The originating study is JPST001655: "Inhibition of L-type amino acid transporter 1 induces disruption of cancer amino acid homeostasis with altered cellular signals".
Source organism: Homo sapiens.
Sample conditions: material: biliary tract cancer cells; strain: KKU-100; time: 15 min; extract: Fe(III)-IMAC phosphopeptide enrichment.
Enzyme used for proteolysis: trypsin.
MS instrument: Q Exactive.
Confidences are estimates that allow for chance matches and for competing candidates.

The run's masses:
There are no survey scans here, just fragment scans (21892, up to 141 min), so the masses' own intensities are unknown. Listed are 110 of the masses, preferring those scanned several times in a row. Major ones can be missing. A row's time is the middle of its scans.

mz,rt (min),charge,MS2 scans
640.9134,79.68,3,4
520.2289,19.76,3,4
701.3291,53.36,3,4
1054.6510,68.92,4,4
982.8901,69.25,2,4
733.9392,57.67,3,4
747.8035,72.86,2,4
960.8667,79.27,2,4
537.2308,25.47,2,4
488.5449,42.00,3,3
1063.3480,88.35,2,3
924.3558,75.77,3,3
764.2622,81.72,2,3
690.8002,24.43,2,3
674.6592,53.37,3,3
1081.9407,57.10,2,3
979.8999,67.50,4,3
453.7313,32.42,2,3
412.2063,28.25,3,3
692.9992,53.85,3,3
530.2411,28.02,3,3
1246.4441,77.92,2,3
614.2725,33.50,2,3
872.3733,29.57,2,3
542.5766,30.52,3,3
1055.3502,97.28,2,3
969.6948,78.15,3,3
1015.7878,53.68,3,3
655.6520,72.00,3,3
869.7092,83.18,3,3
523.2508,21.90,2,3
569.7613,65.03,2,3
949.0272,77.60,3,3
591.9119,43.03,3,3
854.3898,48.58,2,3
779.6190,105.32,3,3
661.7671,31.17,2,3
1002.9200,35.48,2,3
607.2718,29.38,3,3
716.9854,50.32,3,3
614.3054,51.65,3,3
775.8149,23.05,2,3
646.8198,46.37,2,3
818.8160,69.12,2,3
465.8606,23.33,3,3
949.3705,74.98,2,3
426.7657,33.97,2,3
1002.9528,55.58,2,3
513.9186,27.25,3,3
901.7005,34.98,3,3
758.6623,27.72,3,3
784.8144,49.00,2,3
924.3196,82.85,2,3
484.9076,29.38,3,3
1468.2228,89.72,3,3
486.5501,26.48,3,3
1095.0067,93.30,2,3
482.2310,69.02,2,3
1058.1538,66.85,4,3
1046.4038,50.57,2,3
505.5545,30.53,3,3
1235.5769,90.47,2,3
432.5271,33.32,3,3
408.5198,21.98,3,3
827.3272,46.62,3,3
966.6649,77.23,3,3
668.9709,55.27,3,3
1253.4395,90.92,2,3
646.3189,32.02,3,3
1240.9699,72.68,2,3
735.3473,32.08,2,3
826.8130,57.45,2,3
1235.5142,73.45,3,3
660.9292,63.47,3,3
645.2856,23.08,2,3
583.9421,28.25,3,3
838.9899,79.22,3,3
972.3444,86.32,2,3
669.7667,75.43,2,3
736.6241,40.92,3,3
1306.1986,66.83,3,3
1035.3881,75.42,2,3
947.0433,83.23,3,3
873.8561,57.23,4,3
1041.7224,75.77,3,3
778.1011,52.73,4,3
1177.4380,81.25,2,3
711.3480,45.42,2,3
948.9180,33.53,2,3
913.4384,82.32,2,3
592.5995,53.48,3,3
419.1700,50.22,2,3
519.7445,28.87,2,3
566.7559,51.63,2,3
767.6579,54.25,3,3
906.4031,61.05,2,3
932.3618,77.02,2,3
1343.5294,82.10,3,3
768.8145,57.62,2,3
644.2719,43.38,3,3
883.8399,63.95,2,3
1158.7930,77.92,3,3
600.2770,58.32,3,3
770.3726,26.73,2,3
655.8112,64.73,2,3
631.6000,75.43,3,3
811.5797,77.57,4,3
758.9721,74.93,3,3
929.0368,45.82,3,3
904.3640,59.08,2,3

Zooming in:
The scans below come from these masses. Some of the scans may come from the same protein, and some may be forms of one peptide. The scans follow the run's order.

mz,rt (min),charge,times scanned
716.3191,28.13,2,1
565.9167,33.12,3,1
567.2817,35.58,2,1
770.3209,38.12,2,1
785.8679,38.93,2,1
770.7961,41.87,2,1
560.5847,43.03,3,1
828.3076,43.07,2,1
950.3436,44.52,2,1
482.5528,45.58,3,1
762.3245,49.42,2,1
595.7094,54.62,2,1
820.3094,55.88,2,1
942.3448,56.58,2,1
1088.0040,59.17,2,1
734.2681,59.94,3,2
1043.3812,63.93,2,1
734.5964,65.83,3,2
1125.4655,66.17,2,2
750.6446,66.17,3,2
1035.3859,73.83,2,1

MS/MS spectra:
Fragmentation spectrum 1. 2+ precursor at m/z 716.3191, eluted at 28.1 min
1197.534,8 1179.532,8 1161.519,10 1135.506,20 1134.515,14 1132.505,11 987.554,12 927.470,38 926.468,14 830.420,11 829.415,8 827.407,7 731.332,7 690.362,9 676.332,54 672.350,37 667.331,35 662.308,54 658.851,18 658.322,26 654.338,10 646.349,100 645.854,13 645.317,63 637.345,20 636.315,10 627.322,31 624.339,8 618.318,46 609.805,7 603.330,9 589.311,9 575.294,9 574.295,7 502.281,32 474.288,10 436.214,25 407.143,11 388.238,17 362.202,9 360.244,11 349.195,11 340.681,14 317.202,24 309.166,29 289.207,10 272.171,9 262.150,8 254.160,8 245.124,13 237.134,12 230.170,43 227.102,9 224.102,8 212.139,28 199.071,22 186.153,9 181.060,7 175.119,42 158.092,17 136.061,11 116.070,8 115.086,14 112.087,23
Peak assignments:
175.119: y1
262.150: y2
436.214: y4
662.308: y6
317.202: b1
388.238: b2
502.281: b3
603.330: b4
158.092: y1-NH3
245.124: y2-NH3
731.332: y7-H3PO4
672.350: b5-H3PO4
289.207: a1
360.244: a2
474.288: a3
667.331: precursor-H3PO4^2+
112.087: imm(R-NH3)
230.170: tag ion
Ranked matches:
1. [TMT6plex]-SANTS[Phospho]PESSSR	very strong, 99%
Protein: B-cell lymphoma 3 protein (BCL3, P20749)

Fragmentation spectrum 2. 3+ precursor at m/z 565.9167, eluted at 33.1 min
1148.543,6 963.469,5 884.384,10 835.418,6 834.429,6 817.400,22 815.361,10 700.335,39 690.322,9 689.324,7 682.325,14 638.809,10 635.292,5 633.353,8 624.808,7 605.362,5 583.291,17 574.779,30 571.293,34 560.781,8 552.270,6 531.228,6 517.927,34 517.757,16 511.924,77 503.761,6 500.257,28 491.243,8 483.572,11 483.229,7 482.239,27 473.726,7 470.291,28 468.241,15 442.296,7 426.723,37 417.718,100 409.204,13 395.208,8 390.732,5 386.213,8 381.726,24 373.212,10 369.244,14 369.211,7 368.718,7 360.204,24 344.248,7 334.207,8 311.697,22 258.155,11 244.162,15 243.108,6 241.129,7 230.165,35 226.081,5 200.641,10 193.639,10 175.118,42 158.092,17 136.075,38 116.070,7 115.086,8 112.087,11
Peak assignments:
175.118: y1
635.292: y5
193.639: b1^2+
244.162: b2^2+
531.228: b6^2+
158.092: y1-NH3
258.155: y2-CH4SO
386.213: y3-CH4SO
500.257: y4-CH4SO
571.293: y5-CH4SO
700.335: y6-CH4SO
815.361: y7-CH4SO
470.291: b2-NH3
633.353: b3-NH3
360.204: b4-H3PO4^2+
834.429: b5-H3PO4
417.718: b5-H3PO4^2+
963.469: b6-H3PO4
482.239: b6-H3PO4^2+
517.757: b7-H3PO4^2+
1148.543: b8-H3PO4
574.779: b8-H3PO4^2+
638.809: b9-H3PO4^2+
112.087: imm(R-NH3)
136.075: imm(Y)
Ranked matches:
1. [TMT6plex]-RTYS[Phospho]DEANQM[Oxidation]R	very strong, 99%
Protein: Rab11 family-interacting protein 5 (RAB11FIP5, Q9BXF6)

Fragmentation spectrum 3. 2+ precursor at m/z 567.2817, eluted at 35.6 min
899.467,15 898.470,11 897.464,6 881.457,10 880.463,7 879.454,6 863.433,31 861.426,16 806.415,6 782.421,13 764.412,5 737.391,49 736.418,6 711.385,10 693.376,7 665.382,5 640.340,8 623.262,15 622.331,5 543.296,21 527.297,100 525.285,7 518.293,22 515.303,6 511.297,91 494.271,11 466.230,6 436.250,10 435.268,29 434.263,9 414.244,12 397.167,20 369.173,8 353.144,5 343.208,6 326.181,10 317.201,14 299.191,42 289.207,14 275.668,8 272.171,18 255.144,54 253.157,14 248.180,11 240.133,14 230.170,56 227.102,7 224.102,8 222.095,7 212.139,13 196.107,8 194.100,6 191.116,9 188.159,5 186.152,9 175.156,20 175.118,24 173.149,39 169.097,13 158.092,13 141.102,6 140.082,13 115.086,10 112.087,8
Peak assignments:
175.118: y1
272.171: y2
343.208: y3
414.244: y4
511.297: y5
640.340: y6
737.391: y7
397.167: b1
623.262: b3
158.092: y1-NH3
255.144: y2-NH3
326.181: y3-NH3
494.271: y5-NH3
525.285: b3-H3PO4
693.376: b5-H3PO4
764.412: b6-H3PO4
369.173: a1
466.230: a2
518.293: precursor-H3PO4^2+
240.133: internal PAA
112.087: imm(R-NH3)
230.170: tag ion
Ranked matches:
1. [TMT6plex]-S[Phospho]PEPAAPR	very strong, 99%
Protein: B-cell lymphoma 3 protein (BCL3, P20749)

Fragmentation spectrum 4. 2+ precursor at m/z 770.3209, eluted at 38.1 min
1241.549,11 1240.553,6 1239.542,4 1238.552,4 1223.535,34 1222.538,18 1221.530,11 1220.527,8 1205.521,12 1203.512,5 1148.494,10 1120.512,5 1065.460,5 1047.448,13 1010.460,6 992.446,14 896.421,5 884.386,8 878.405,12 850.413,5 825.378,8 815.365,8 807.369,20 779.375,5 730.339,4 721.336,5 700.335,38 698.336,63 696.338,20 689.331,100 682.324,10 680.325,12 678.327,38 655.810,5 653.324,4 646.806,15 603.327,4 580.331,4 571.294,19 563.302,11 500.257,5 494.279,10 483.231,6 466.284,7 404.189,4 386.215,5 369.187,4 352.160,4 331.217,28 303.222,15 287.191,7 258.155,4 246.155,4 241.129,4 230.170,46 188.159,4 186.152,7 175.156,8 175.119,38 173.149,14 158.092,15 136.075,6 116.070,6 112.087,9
Peak assignments:
175.119: y1
331.217: b1
494.279: b2
158.092: y1-NH3
258.155: y2-CH4SO
386.215: y3-CH4SO
500.257: y4-CH4SO
571.294: y5-CH4SO
700.335: y6-CH4SO
815.365: y7-CH4SO
563.302: b3-H3PO4
678.327: b4-H3PO4
807.369: b5-H3PO4
878.405: b6-H3PO4
992.446: b7-H3PO4
1120.512: b8-H3PO4
303.222: a1
466.284: a2
721.336: precursor-H3PO4^2+
112.087: imm(R-NH3)
136.075: imm(Y)
230.170: tag ion
Ranked matches:
1. [TMT6plex]-TYS[Phospho]DEANQM[Oxidation]R	very strong, 99%
Protein: Rab11 family-interacting protein 5 (RAB11FIP5, Q9BXF6)

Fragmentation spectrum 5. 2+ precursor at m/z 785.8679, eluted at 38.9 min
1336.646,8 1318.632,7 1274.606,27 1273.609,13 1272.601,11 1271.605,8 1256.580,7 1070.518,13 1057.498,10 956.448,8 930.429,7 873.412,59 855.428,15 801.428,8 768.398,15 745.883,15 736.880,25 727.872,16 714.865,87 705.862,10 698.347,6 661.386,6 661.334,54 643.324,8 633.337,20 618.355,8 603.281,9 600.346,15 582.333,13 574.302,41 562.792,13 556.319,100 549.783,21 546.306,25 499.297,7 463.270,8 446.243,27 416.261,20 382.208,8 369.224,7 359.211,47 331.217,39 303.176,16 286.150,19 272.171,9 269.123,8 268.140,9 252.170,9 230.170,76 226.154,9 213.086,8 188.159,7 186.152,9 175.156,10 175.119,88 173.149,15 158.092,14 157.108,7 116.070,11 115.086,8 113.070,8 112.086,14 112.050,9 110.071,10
Peak assignments:
175.119: y1
303.176: y2
416.261: y3
359.211: b1
446.243: b2
574.302: b3
661.334: b4
873.412: b6
157.108: y1-H2O
158.092: y1-NH3
286.150: y2-NH3
499.297: y4-H3PO4
600.346: y5-H3PO4
643.324: b4-H2O
956.448: b7-H2O
1057.498: b8-H3PO4
331.217: a1
546.306: a3
633.337: a4
736.880: precursor-H3PO4^2+
213.086: internal PD
112.086: imm(R-NH3)
230.170: tag ion
Ranked matches:
1. [TMT6plex]-ESQSPDTT[Phospho]IQR	strong, 95%
2. [TMT6plex]-ESQSPDT[Phospho]TIQR	very weak, 5%
Protein: Transportin-1 (TNPO1, Q92973)

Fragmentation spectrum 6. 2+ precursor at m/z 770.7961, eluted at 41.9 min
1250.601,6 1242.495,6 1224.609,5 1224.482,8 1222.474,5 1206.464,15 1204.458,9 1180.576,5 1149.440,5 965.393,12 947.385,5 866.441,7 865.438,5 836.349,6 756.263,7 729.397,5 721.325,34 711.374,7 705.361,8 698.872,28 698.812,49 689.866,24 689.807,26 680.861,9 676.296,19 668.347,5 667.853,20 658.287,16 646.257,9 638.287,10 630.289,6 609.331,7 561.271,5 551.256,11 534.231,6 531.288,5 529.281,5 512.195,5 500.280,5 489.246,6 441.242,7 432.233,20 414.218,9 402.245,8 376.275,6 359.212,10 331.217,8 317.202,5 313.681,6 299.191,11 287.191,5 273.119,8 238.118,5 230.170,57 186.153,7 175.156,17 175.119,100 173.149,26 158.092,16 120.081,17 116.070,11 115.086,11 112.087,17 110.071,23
Peak assignments:
175.119: y1
551.256: y4
317.202: b1
561.271: b3
676.296: b4
158.092: y1-NH3
273.119: y2-NH3
534.231: y4-NH3
414.218: b2-H2O
658.287: b4-H2O
112.087: imm(R-NH3)
120.081: imm(F)
230.170: tag ion
Ranked matches:
1. [TMT6plex]-SDEDM[Oxidation]S[Phospho]NFDR	strong, 85%
2. [TMT6plex]-S[Phospho]DEDM[Oxidation]SNFDR	very weak, 15%
Protein: Prostaglandin E synthase 3 (PTGES3, Q15185)

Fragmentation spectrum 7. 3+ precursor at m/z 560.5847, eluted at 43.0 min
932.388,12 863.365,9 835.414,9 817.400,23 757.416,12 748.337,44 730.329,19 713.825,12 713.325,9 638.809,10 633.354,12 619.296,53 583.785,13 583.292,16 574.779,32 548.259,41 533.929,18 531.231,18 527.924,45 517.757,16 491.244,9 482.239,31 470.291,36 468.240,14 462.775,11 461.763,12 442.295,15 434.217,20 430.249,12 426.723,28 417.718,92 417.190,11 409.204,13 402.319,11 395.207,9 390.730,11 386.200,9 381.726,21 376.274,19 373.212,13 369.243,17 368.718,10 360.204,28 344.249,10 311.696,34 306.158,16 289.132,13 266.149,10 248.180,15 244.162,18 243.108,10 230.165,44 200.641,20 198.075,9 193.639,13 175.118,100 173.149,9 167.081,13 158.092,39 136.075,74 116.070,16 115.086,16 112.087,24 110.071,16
Against scan 2, the neutral mass is about 16.00 Da lighter. Recurring here: scan 2's b1^2+, b2^2+, b6^2+ and y1. Moved by the same mass: scan 2's y5 to 619.296.
Peak assignments:
175.118: y1
306.158: y2
434.217: y3
548.259: y4
619.296: y5
748.337: y6
863.365: y7
193.639: b1^2+
244.162: b2^2+
531.231: b6^2+
158.092: y1-NH3
289.132: y2-NH3
417.190: y3-NH3
730.329: y6-H2O
932.388: y8-H3PO4
470.291: b2-NH3
633.354: b3-NH3
360.204: b4-H3PO4^2+
417.718: b5-H3PO4^2+
482.239: b6-H3PO4^2+
517.757: b7-H3PO4^2+
574.779: b8-H3PO4^2+
638.809: b9-H3PO4^2+
527.924: precursor-H3PO4^3+
243.108: internal NQ
112.087: imm(R-NH3)
136.075: imm(Y)
Ranked matches:
1. [TMT6plex]-RTYS[Phospho]DEANQMR	very strong, 99%
Protein: Rab11 family-interacting protein 5 (RAB11FIP5, Q9BXF6)

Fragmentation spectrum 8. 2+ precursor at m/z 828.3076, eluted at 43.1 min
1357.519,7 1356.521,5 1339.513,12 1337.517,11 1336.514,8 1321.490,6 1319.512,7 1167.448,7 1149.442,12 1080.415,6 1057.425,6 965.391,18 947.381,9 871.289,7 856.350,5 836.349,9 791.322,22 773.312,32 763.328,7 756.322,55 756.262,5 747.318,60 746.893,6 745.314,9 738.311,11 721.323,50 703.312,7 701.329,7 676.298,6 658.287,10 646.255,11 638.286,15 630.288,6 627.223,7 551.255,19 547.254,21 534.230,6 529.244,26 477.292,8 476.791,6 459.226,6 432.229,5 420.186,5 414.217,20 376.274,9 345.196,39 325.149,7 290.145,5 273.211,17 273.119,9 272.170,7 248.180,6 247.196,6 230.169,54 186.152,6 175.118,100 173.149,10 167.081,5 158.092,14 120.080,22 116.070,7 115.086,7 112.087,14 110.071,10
Peak assignments:
175.118: y1
290.145: y2
551.255: y4
638.286: y5
345.196: b1
627.223: b3
756.262: b4
871.289: b5
158.092: y1-NH3
273.119: y2-NH3
420.186: y3-NH3
534.230: y4-NH3
721.323: y6-CH4SO
836.349: y7-CH4SO
965.391: y8-CH4SO
1080.415: y9-CH4SO
414.217: b2-H3PO4
529.244: b3-H3PO4
658.287: b4-H3PO4
773.312: b5-H3PO4
112.087: imm(R-NH3)
120.080: imm(F)
230.169: tag ion
Ranked matches:
1. [TMT6plex]-DS[Phospho]DEDM[Oxidation]SNFDR	strong, 85%
2. [TMT6plex]-DSDEDM[Oxidation]S[Phospho]NFDR	very weak, 10%
Protein: Prostaglandin E synthase 3 (PTGES3, Q15185)

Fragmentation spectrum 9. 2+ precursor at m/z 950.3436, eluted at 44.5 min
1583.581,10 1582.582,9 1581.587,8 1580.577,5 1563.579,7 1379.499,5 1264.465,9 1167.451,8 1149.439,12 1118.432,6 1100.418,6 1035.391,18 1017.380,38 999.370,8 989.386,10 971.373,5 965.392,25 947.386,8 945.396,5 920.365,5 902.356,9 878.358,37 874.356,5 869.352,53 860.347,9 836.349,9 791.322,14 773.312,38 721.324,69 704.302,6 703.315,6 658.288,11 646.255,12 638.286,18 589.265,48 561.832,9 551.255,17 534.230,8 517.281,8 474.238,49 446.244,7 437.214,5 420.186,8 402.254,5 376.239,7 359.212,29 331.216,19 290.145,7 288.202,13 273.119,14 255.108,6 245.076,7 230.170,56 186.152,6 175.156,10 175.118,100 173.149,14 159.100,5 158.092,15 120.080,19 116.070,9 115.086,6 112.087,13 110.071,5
Against scan 8, the neutral mass is about 244.07 Da heavier. Shared peaks include scan 8's y1, y2 and y4. Shifted by that mass: that scan's b1 to 589.265 (b3 here).
Peak assignments:
175.118: y1
290.145: y2
437.214: y3
551.255: y4
359.212: b1
474.238: b2
589.265: b3
791.322: b5
920.365: b6
1035.391: b7
158.092: y1-NH3
273.119: y2-NH3
420.186: y3-NH3
534.230: y4-NH3
658.288: b4-H2O
773.312: b5-H2O
902.356: b6-H2O
1017.380: b7-H2O
1118.432: b8-CH4SO
331.216: a1
446.244: a2
245.076: internal DE
112.087: imm(R-NH3)
120.080: imm(F)
230.170: tag ion
Ranked matches:
1. [TMT6plex]-EDDSDEDM[Oxidation]S[Phospho]NFDR	very strong, 98%
Protein: Prostaglandin E synthase 3 (PTGES3, Q15185)

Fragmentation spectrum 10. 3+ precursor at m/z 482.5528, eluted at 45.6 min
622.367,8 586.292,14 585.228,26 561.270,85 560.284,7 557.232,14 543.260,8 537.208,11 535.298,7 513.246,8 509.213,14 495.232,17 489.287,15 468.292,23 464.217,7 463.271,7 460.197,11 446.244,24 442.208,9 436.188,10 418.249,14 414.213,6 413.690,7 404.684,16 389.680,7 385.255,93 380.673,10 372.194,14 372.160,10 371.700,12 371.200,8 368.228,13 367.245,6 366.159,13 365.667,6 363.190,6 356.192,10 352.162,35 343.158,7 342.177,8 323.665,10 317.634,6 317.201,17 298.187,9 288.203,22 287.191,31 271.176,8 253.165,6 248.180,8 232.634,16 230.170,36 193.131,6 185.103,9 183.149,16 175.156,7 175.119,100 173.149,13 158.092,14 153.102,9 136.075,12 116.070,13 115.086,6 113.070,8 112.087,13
Peak assignments: -
Ranked matches: unassigned

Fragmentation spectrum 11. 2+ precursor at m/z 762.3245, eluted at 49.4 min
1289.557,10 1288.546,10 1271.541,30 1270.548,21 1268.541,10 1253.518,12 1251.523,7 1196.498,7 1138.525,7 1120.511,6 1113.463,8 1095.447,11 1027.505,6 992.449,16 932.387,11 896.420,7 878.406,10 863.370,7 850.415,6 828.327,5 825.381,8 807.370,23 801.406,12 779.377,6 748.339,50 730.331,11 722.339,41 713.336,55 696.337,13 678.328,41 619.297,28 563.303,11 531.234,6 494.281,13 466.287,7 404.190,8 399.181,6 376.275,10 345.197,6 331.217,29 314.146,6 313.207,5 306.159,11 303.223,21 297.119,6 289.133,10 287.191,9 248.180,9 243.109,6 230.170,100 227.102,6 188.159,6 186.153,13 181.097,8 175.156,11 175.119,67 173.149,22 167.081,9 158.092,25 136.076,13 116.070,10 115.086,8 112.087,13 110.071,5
Against scan 4, this peptide measures about 15.99 Da lighter. The peaks in common include scan 4's b1, b2 and y1.
Peak assignments:
175.119: y1
306.159: y2
619.297: y5
748.339: y6
863.370: y7
331.217: b1
494.281: b2
158.092: y1-NH3
289.133: y2-NH3
531.234: y4-NH3
730.331: y6-H2O
932.387: y8-H3PO4
1095.447: y9-H3PO4
563.303: b3-H3PO4
678.328: b4-H3PO4
807.370: b5-H3PO4
878.406: b6-H3PO4
992.449: b7-H3PO4
1120.511: b8-H3PO4
303.223: a1
466.287: a2
713.336: precursor-H3PO4^2+
243.109: internal NQ
314.146: internal ANQ
112.087: imm(R-NH3)
136.076: imm(Y)
230.170: tag ion
Ranked matches:
1. [TMT6plex]-TYS[Phospho]DEANQMR	very strong, 99%
Protein: Rab11 family-interacting protein 5 (RAB11FIP5, Q9BXF6)

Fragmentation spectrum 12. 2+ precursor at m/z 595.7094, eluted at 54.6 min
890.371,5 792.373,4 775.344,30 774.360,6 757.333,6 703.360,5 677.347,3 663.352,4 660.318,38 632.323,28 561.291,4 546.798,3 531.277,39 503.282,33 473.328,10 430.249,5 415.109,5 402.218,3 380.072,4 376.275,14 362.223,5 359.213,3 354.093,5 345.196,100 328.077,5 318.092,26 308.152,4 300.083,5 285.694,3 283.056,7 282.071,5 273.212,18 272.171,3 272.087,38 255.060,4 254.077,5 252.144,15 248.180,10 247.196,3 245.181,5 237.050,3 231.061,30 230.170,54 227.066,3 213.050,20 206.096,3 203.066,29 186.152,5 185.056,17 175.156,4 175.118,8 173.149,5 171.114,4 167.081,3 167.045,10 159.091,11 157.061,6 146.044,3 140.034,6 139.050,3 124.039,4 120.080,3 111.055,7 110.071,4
Peak assignments:
345.196: b1
531.277: b2
660.318: b3
775.344: b4
890.371: b5
203.066: y2-H3PO4
318.092: y3-H3PO4
757.333: b4-H2O
503.282: a2
632.323: a3
231.061: internal DD
159.091: imm(W)
230.170: tag ion
Ranked matches:
1. [TMT6plex]-DWEDDS[Phospho]D	strong, 95%
Protein: Prostaglandin E synthase 3 (PTGES3, Q15185)

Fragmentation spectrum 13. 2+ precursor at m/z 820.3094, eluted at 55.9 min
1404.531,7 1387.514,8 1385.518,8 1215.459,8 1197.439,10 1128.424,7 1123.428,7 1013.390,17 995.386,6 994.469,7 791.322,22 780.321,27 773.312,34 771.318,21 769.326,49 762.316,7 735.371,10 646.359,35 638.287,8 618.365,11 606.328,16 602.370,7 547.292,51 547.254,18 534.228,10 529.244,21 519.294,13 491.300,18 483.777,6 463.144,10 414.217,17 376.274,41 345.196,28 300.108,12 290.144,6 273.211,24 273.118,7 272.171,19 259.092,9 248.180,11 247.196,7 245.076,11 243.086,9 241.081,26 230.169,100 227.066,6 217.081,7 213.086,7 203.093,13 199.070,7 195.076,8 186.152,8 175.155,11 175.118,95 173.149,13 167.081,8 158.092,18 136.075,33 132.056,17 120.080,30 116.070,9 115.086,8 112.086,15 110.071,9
Relative to scan 8, the neutral mass is about 16.00 Da lighter. Recurring here: that scan's b1, y1, y2 and y5.
Peak assignments:
175.118: y1
290.144: y2
638.287: y5
769.326: y6
1013.390: y8
1128.424: y9
345.196: b1
158.092: y1-NH3
273.118: y2-NH3
534.228: y4-NH3
995.386: y8-H2O
1197.439: y10-H3PO4
414.217: b2-H3PO4
529.244: b3-H3PO4
773.312: b5-H3PO4
771.318: precursor-H3PO4^2+
463.144: internal EDMS
112.086: imm(R-NH3)
120.080: imm(F)
230.169: tag ion
Ranked matches:
1. [TMT6plex]-DS[Phospho]DEDMSNFDR	very strong, 99%
Protein: Prostaglandin E synthase 3 (PTGES3, Q15185)

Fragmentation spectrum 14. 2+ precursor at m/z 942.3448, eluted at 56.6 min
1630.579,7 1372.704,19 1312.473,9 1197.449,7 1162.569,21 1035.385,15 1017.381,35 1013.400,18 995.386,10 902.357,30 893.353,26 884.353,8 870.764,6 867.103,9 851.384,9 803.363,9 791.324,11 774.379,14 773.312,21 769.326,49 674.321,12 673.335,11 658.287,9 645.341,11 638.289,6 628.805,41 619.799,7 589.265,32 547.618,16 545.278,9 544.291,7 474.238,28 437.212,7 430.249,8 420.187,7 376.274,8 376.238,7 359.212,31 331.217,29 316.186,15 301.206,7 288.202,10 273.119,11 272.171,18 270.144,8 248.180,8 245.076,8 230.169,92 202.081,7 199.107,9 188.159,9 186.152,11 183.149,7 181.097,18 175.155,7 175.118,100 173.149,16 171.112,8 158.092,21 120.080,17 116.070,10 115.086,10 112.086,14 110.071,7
Compared with scan 9, the neutral mass is about 16.00 Da lighter. The peaks in common include scan 9's b1, b2, b3, y1 and y3.
Peak assignments:
175.118: y1
437.212: y3
638.289: y5
769.326: y6
884.353: y7
1013.400: y8
359.212: b1
474.238: b2
589.265: b3
158.092: y1-NH3
273.119: y2-NH3
420.187: y3-NH3
995.386: y8-H2O
1197.449: y10-H3PO4
1312.473: y11-H3PO4
658.287: b4-H3PO4
773.312: b5-H3PO4
902.357: b6-H3PO4
1017.381: b7-H3PO4
331.217: a1
893.353: precursor-H3PO4^2+
202.081: internal SN
245.076: internal DE
112.086: imm(R-NH3)
120.080: imm(F)
230.169: tag ion
Ranked matches:
1. [TMT6plex]-EDDS[Phospho]DEDMSNFDR	very strong, 99%
Protein: Prostaglandin E synthase 3 (PTGES3, Q15185)

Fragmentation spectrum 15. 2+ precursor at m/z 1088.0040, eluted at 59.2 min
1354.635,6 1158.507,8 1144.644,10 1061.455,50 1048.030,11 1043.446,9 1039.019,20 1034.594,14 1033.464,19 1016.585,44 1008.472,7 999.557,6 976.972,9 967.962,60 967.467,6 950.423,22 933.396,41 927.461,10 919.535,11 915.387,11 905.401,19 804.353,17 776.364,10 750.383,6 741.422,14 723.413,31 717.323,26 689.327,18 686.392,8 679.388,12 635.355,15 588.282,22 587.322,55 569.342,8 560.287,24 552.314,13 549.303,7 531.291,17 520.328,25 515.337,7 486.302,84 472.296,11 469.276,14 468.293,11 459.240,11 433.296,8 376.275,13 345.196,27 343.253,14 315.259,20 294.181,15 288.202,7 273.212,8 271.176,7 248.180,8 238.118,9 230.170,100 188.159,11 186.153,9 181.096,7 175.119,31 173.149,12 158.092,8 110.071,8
Peak assignments:
175.119: y1
288.202: y2
486.302: y4
345.196: b1
459.240: b2
588.282: b3
717.323: b4
804.353: b5
933.396: b6
1061.455: b7
1158.507: b8
1354.635: b10
158.092: y1-NH3
271.176: y2-NH3
468.293: y4-H2O
469.276: y4-NH3
569.342: y5-H3PO4
723.413: y7-H3PO4
919.535: y9-H3PO4
1016.585: y10-H3PO4
1144.644: y11-H3PO4
915.387: b6-H2O
1043.446: b7-H2O
560.287: a3
689.327: a4
776.364: a5
905.401: a6
1033.464: a7
1039.019: precursor-H3PO4^2+
294.181: internal PPV
230.170: tag ion
Ranked matches:
1. [TMT6plex]-DNEESEQPPVPGT[Phospho]PTLR	very strong, 99%
Protein: ATP-binding cassette sub-family C member 4 (ABCC4, O15439)

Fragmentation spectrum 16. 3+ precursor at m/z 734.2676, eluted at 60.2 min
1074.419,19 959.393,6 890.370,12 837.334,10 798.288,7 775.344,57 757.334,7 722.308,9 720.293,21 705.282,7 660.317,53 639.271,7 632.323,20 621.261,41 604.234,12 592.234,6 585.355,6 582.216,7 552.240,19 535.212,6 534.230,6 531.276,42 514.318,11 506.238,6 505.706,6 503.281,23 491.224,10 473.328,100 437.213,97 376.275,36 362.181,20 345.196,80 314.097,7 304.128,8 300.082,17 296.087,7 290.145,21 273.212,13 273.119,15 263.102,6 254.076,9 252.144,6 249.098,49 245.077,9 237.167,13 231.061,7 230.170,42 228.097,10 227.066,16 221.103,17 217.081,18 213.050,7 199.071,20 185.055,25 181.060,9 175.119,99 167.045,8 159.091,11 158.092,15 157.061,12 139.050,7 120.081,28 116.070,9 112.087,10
Against scan 9, this peptide measures about 301.11 Da heavier. Recurring here: that scan's y1, y2 and y3. Shifted by that mass: that scan's b1 to 660.317 (b3 here), b2 to 775.344 (b4 here), b3 to 890.370 (b5 here).
Peak assignments:
175.119: y1
290.145: y2
437.213: y3
345.196: b1
531.276: b2
660.317: b3
775.344: b4
890.370: b5
158.092: y1-NH3
273.119: y2-NH3
534.230: y4-NH3
621.261: y5-NH3
757.334: b4-H2O
959.393: b6-H3PO4
1074.419: b7-H3PO4
503.281: a2
632.323: a3
217.081: internal ED-CO
227.066: internal ED-H2O
231.061: internal DD
245.077: internal ED
263.102: internal FD
112.087: imm(R-NH3)
120.081: imm(F)
159.091: imm(W)
230.170: tag ion
Ranked matches:
1. [TMT6plex]-DWEDDS[Phospho]DEDM[Oxidation]SNFDR	moderate, 75%
2. [TMT6plex]-DWEDDSDEDM[Oxidation]S[Phospho]NFDR	very weak, 20%
Protein: Prostaglandin E synthase 3 (PTGES3, Q15185)

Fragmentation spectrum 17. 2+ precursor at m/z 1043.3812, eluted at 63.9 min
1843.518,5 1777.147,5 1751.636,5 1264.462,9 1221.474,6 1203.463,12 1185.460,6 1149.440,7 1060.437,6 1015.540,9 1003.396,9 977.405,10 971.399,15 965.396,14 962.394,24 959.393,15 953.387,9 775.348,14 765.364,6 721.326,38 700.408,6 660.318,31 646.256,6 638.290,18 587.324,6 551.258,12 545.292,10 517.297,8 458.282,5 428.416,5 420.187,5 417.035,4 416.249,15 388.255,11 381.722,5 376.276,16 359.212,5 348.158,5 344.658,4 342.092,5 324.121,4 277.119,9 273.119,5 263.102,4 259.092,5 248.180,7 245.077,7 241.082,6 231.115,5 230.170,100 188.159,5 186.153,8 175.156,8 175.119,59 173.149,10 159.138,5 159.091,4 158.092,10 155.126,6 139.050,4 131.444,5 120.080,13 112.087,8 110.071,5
Relative to scan 9, the neutral mass is about 186.08 Da heavier. Shared peaks include that scan's y1 and y4. Shifted by that mass: scan 9's b1 to 545.292 (b2 here), b2 to 660.318 (b3 here), b3 to 775.348 (b4 here).
Peak assignments:
175.119: y1
551.258: y4
638.290: y5
416.249: b1
545.292: b2
660.318: b3
775.348: b4
158.092: y1-NH3
273.119: y2-NH3
420.187: y3-NH3
721.326: y6-CH4SO
965.396: y8-CH4SO
959.393: b6-H3PO4
1203.463: b8-H3PO4
388.255: a1
517.297: a2
112.087: imm(R-NH3)
120.080: imm(F)
159.091: imm(W)
230.170: tag ion
Ranked matches:
1. [TMT6plex]-WEDDS[Phospho]DEDM[Oxidation]SNFDR	weak, 50%
2. [TMT6plex]-WEDDSDEDM[Oxidation]S[Phospho]NFDR	weak, 45%
Protein: Prostaglandin E synthase 3 (PTGES3, Q15185)

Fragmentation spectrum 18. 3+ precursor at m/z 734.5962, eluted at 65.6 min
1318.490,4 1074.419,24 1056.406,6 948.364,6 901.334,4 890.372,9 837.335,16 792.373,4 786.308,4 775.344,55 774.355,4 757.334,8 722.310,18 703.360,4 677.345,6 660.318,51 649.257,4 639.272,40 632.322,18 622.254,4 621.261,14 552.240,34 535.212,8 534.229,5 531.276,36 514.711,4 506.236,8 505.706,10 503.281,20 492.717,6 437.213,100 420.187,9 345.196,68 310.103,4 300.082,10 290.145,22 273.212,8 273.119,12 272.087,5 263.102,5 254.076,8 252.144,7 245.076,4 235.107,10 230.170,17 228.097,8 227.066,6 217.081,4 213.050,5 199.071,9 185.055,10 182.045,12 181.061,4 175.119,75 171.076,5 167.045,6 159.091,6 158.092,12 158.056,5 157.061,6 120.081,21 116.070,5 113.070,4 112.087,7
Against scan 9, the neutral mass is about 302.09 Da heavier. Shared peaks include scan 9's y1, y2 and y3.
Peak assignments:
175.119: y1
290.145: y2
437.213: y3
552.240: y4
345.196: b1
531.276: b2
660.318: b3
775.344: b4
890.372: b5
158.092: y1-NH3
273.119: y2-NH3
420.187: y3-NH3
534.229: y4-H2O
535.212: y4-NH3
621.261: y5-H3PO4
757.334: b4-H2O
1074.419: b7-H2O
1318.490: b9-H2O
503.281: a2
632.322: a3
217.081: internal ED-CO
227.066: internal ED-H2O
235.107: internal N[Deamidated]F-CO
245.076: internal ED
263.102: internal N[Deamidated]F
112.087: imm(R-NH3)
120.081: imm(F)
159.091: imm(W)
230.170: tag ion
Ranked matches:
1. [TMT6plex]-DWEDDSDEDM[Oxidation]S[Phospho]N[Deamidated]FDR	strong, 90%
Protein: Prostaglandin E synthase 3 (PTGES3, Q15185)

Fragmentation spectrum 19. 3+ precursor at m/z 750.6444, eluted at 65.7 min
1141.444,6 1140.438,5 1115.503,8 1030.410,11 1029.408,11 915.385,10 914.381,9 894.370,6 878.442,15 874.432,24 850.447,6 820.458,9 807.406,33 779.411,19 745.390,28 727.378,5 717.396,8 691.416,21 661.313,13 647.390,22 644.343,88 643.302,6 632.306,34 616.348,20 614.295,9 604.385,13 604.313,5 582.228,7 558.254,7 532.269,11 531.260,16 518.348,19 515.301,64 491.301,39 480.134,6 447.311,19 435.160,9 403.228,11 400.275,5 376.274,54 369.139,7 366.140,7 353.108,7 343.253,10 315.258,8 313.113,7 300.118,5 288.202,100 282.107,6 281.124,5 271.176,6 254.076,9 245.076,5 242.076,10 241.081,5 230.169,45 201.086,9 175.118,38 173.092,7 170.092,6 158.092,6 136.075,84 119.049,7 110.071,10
Peak assignments:
376.274: y1
447.311: y2
518.348: y3
647.390: y4
366.140: b3
435.160: b4-H3PO4
582.228: b5-H3PO4
201.086: a2
110.071: imm(H)
230.169: tag ion
Ranked matches:
1. [Acetyl]-ADHS[Phospho]FS[Phospho]DGVPSDSVEAAK[TMT6plex]	very weak, 35%
2. [Acetyl]-ADHS[Phospho]FSDGVPSDS[Phospho]VEAAK[TMT6plex]	very weak, 25%
3. [Acetyl]-ADHS[Phospho]FSDGVPS[Phospho]DSVEAAK[TMT6plex]	very weak, 20%
4. [Acetyl]-ADHSFS[Phospho]DGVPSDS[Phospho]VEAAK[TMT6plex]	very weak, 5%
Protein: Nucleosome assembly protein 1-like 4 (NAP1L4, Q99733)

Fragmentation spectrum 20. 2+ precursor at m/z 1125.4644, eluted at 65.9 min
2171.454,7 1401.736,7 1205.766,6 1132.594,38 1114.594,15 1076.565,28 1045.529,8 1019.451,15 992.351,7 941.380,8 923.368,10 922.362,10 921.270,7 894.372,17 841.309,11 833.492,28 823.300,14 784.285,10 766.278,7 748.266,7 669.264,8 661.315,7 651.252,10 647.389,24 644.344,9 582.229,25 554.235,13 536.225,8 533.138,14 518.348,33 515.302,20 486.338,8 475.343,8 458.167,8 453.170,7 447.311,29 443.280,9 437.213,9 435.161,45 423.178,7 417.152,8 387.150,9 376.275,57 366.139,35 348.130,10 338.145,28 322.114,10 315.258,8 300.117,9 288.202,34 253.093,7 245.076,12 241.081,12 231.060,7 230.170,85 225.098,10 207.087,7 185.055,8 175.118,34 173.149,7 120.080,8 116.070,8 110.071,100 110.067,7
Peak assignments:
376.275: y1
447.311: y2
518.348: y3
647.389: y4
833.492: y6
366.139: b3
533.138: b4
1114.594: y9-H3PO4
348.130: b3-H2O
435.161: b4-H3PO4
582.229: b5-H3PO4
669.264: b6-H3PO4
784.285: b7-H3PO4
841.309: b8-H3PO4
921.270: b8-H2O
338.145: a3
225.098: internal DH-CO
253.093: internal DH
110.071: imm(H)
120.080: imm(F)
230.170: tag ion
Ranked matches:
1. [Acetyl]-ADHS[Phospho]FSDGVPS[Phospho]DSVEAAK[TMT6plex]	very weak, 35%
2. [Acetyl]-ADHS[Phospho]FS[Phospho]DGVPSDSVEAAK[TMT6plex]	very weak, 30%
3. [Acetyl]-ADHSFS[Phospho]DGVPS[Phospho]DSVEAAK[TMT6plex]	very weak, 30%
Protein: Nucleosome assembly protein 1-like 4 (NAP1L4, Q99733)

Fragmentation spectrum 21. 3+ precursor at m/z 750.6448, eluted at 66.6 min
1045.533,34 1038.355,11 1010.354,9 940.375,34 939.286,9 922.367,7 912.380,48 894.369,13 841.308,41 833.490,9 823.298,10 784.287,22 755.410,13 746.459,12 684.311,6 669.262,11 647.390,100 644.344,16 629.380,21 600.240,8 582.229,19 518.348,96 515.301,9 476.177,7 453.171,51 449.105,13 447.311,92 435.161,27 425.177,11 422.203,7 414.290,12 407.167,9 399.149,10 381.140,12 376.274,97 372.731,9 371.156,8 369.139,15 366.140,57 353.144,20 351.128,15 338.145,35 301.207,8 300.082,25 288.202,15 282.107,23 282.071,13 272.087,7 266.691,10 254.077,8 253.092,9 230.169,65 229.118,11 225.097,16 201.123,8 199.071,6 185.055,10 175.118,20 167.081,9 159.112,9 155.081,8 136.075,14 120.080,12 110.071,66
Peak assignments:
376.274: y1
447.311: y2
518.348: y3
647.390: y4
746.459: y5
833.490: y6
366.140: b3
453.171: b4
600.240: b5
939.286: b8
1038.355: b9
629.380: y4-H2O
435.161: b4-H2O
582.229: b5-H2O
669.262: b6-H3PO4
784.287: b7-H3PO4
841.308: b8-H3PO4
940.375: b9-H3PO4
338.145: a3
425.177: a4
1010.354: a9
201.123: internal VE-CO
225.097: internal HS
229.118: internal VE
253.092: internal DH
110.071: imm(H)
120.080: imm(F)
230.169: tag ion
Ranked matches:
1. [Acetyl]-ADHSFS[Phospho]DGVPS[Phospho]DSVEAAK[TMT6plex]	strong, 95%
Protein: Nucleosome assembly protein 1-like 4 (NAP1L4, Q99733)

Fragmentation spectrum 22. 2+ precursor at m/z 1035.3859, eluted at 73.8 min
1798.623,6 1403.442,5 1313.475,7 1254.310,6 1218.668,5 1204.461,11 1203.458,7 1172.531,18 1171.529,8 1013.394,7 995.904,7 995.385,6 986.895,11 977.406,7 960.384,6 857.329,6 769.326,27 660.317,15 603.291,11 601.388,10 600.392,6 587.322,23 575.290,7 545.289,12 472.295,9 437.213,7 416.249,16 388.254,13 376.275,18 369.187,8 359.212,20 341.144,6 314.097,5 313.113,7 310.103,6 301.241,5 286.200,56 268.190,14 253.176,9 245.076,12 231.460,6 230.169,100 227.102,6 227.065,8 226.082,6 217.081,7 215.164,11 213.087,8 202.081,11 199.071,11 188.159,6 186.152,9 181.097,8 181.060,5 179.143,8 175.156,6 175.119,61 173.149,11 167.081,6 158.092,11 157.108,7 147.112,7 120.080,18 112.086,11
Against scan 14, the neutral mass is about 186.08 Da heavier. Recurring here: that scan's y1, y3, y6 and y8. Shifted by that mass: scan 14's b1 to 545.289 (b2 here), b2 to 660.317 (b3 here).
Peak assignments:
175.119: y1
437.213: y3
769.326: y6
1013.394: y8
416.249: b1
545.289: b2
660.317: b3
157.108: y1-H2O
158.092: y1-NH3
995.385: y8-H2O
1203.458: b8-H3PO4
388.254: a1
112.086: imm(R-NH3)
120.080: imm(F)
230.169: tag ion
Ranked matches:
1. [TMT6plex]-WEDDS[Phospho]DEDMSNFDR	very strong, 99%
Protein: Prostaglandin E synthase 3 (PTGES3, Q15185)

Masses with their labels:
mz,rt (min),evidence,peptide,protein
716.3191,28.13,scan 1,[TMT6plex]-SANTS[Phospho]PESSSR,BCL3
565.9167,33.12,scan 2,[TMT6plex]-RTYS[Phospho]DEANQM[Oxidation]R,RAB11FIP5
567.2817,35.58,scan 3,[TMT6plex]-S[Phospho]PEPAAPR,BCL3
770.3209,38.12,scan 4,[TMT6plex]-TYS[Phospho]DEANQM[Oxidation]R,RAB11FIP5
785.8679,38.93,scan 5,[TMT6plex]-ESQSPDTT[Phospho]IQR (site uncertain),TNPO1
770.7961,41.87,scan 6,[TMT6plex]-SDEDM[Oxidation]S[Phospho]NFDR (site uncertain),PTGES3
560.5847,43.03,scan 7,[TMT6plex]-RTYS[Phospho]DEANQMR,RAB11FIP5
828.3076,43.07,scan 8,[TMT6plex]-DS[Phospho]DEDM[Oxidation]SNFDR (site uncertain),PTGES3
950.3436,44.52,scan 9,[TMT6plex]-EDDSDEDM[Oxidation]S[Phospho]NFDR,PTGES3
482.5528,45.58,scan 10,not assigned,-
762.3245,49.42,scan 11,[TMT6plex]-TYS[Phospho]DEANQMR,RAB11FIP5
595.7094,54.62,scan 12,[TMT6plex]-DWEDDS[Phospho]D,PTGES3
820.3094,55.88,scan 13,[TMT6plex]-DS[Phospho]DEDMSNFDR,PTGES3
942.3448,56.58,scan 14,[TMT6plex]-EDDS[Phospho]DEDMSNFDR,PTGES3
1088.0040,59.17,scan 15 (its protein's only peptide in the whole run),[TMT6plex]-DNEESEQPPVPGT[Phospho]PTLR,ABCC4 (rests on one peptide)
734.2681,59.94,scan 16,[TMT6plex]-DWEDDS[Phospho]DEDM[Oxidation]SNFDR (site uncertain),PTGES3
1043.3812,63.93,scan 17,[TMT6plex]-WEDDS[Phospho]DEDM[Oxidation]SNFDR (site uncertain),PTGES3
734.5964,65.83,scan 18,[TMT6plex]-DWEDDSDEDM[Oxidation]S[Phospho]N[Deamidated]FDR,PTGES3
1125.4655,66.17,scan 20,[Acetyl]-ADHS[Phospho]FSDGVPS[Phospho]DSVEAAK[TMT6plex] (site uncertain),NAP1L4
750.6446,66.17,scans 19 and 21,[Acetyl]-ADHSFS[Phospho]DGVPS[Phospho]DSVEAAK[TMT6plex],NAP1L4
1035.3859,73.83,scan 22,[TMT6plex]-WEDDS[Phospho]DEDMSNFDR,PTGES3

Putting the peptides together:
- Scans 1 and 3: 2 peptides of B-cell lymphoma 3 protein (BCL3, P20749). These scans cover residues 41-48 and 378-388 of its 454 residues.
- Scans 2, 4, 7 and 11: 2 peptides of Rab11 family-interacting protein 5 (RAB11FIP5, Q9BXF6). These scans cover residues 304-314 of its 653 residues.
- Scans 6, 8, 9, 12, 13, 14, 16, 17, 18 and 22: 6 peptides of Prostaglandin E synthase 3 (PTGES3, Q15185). These scans cover residues 108-122 of its 160 residues.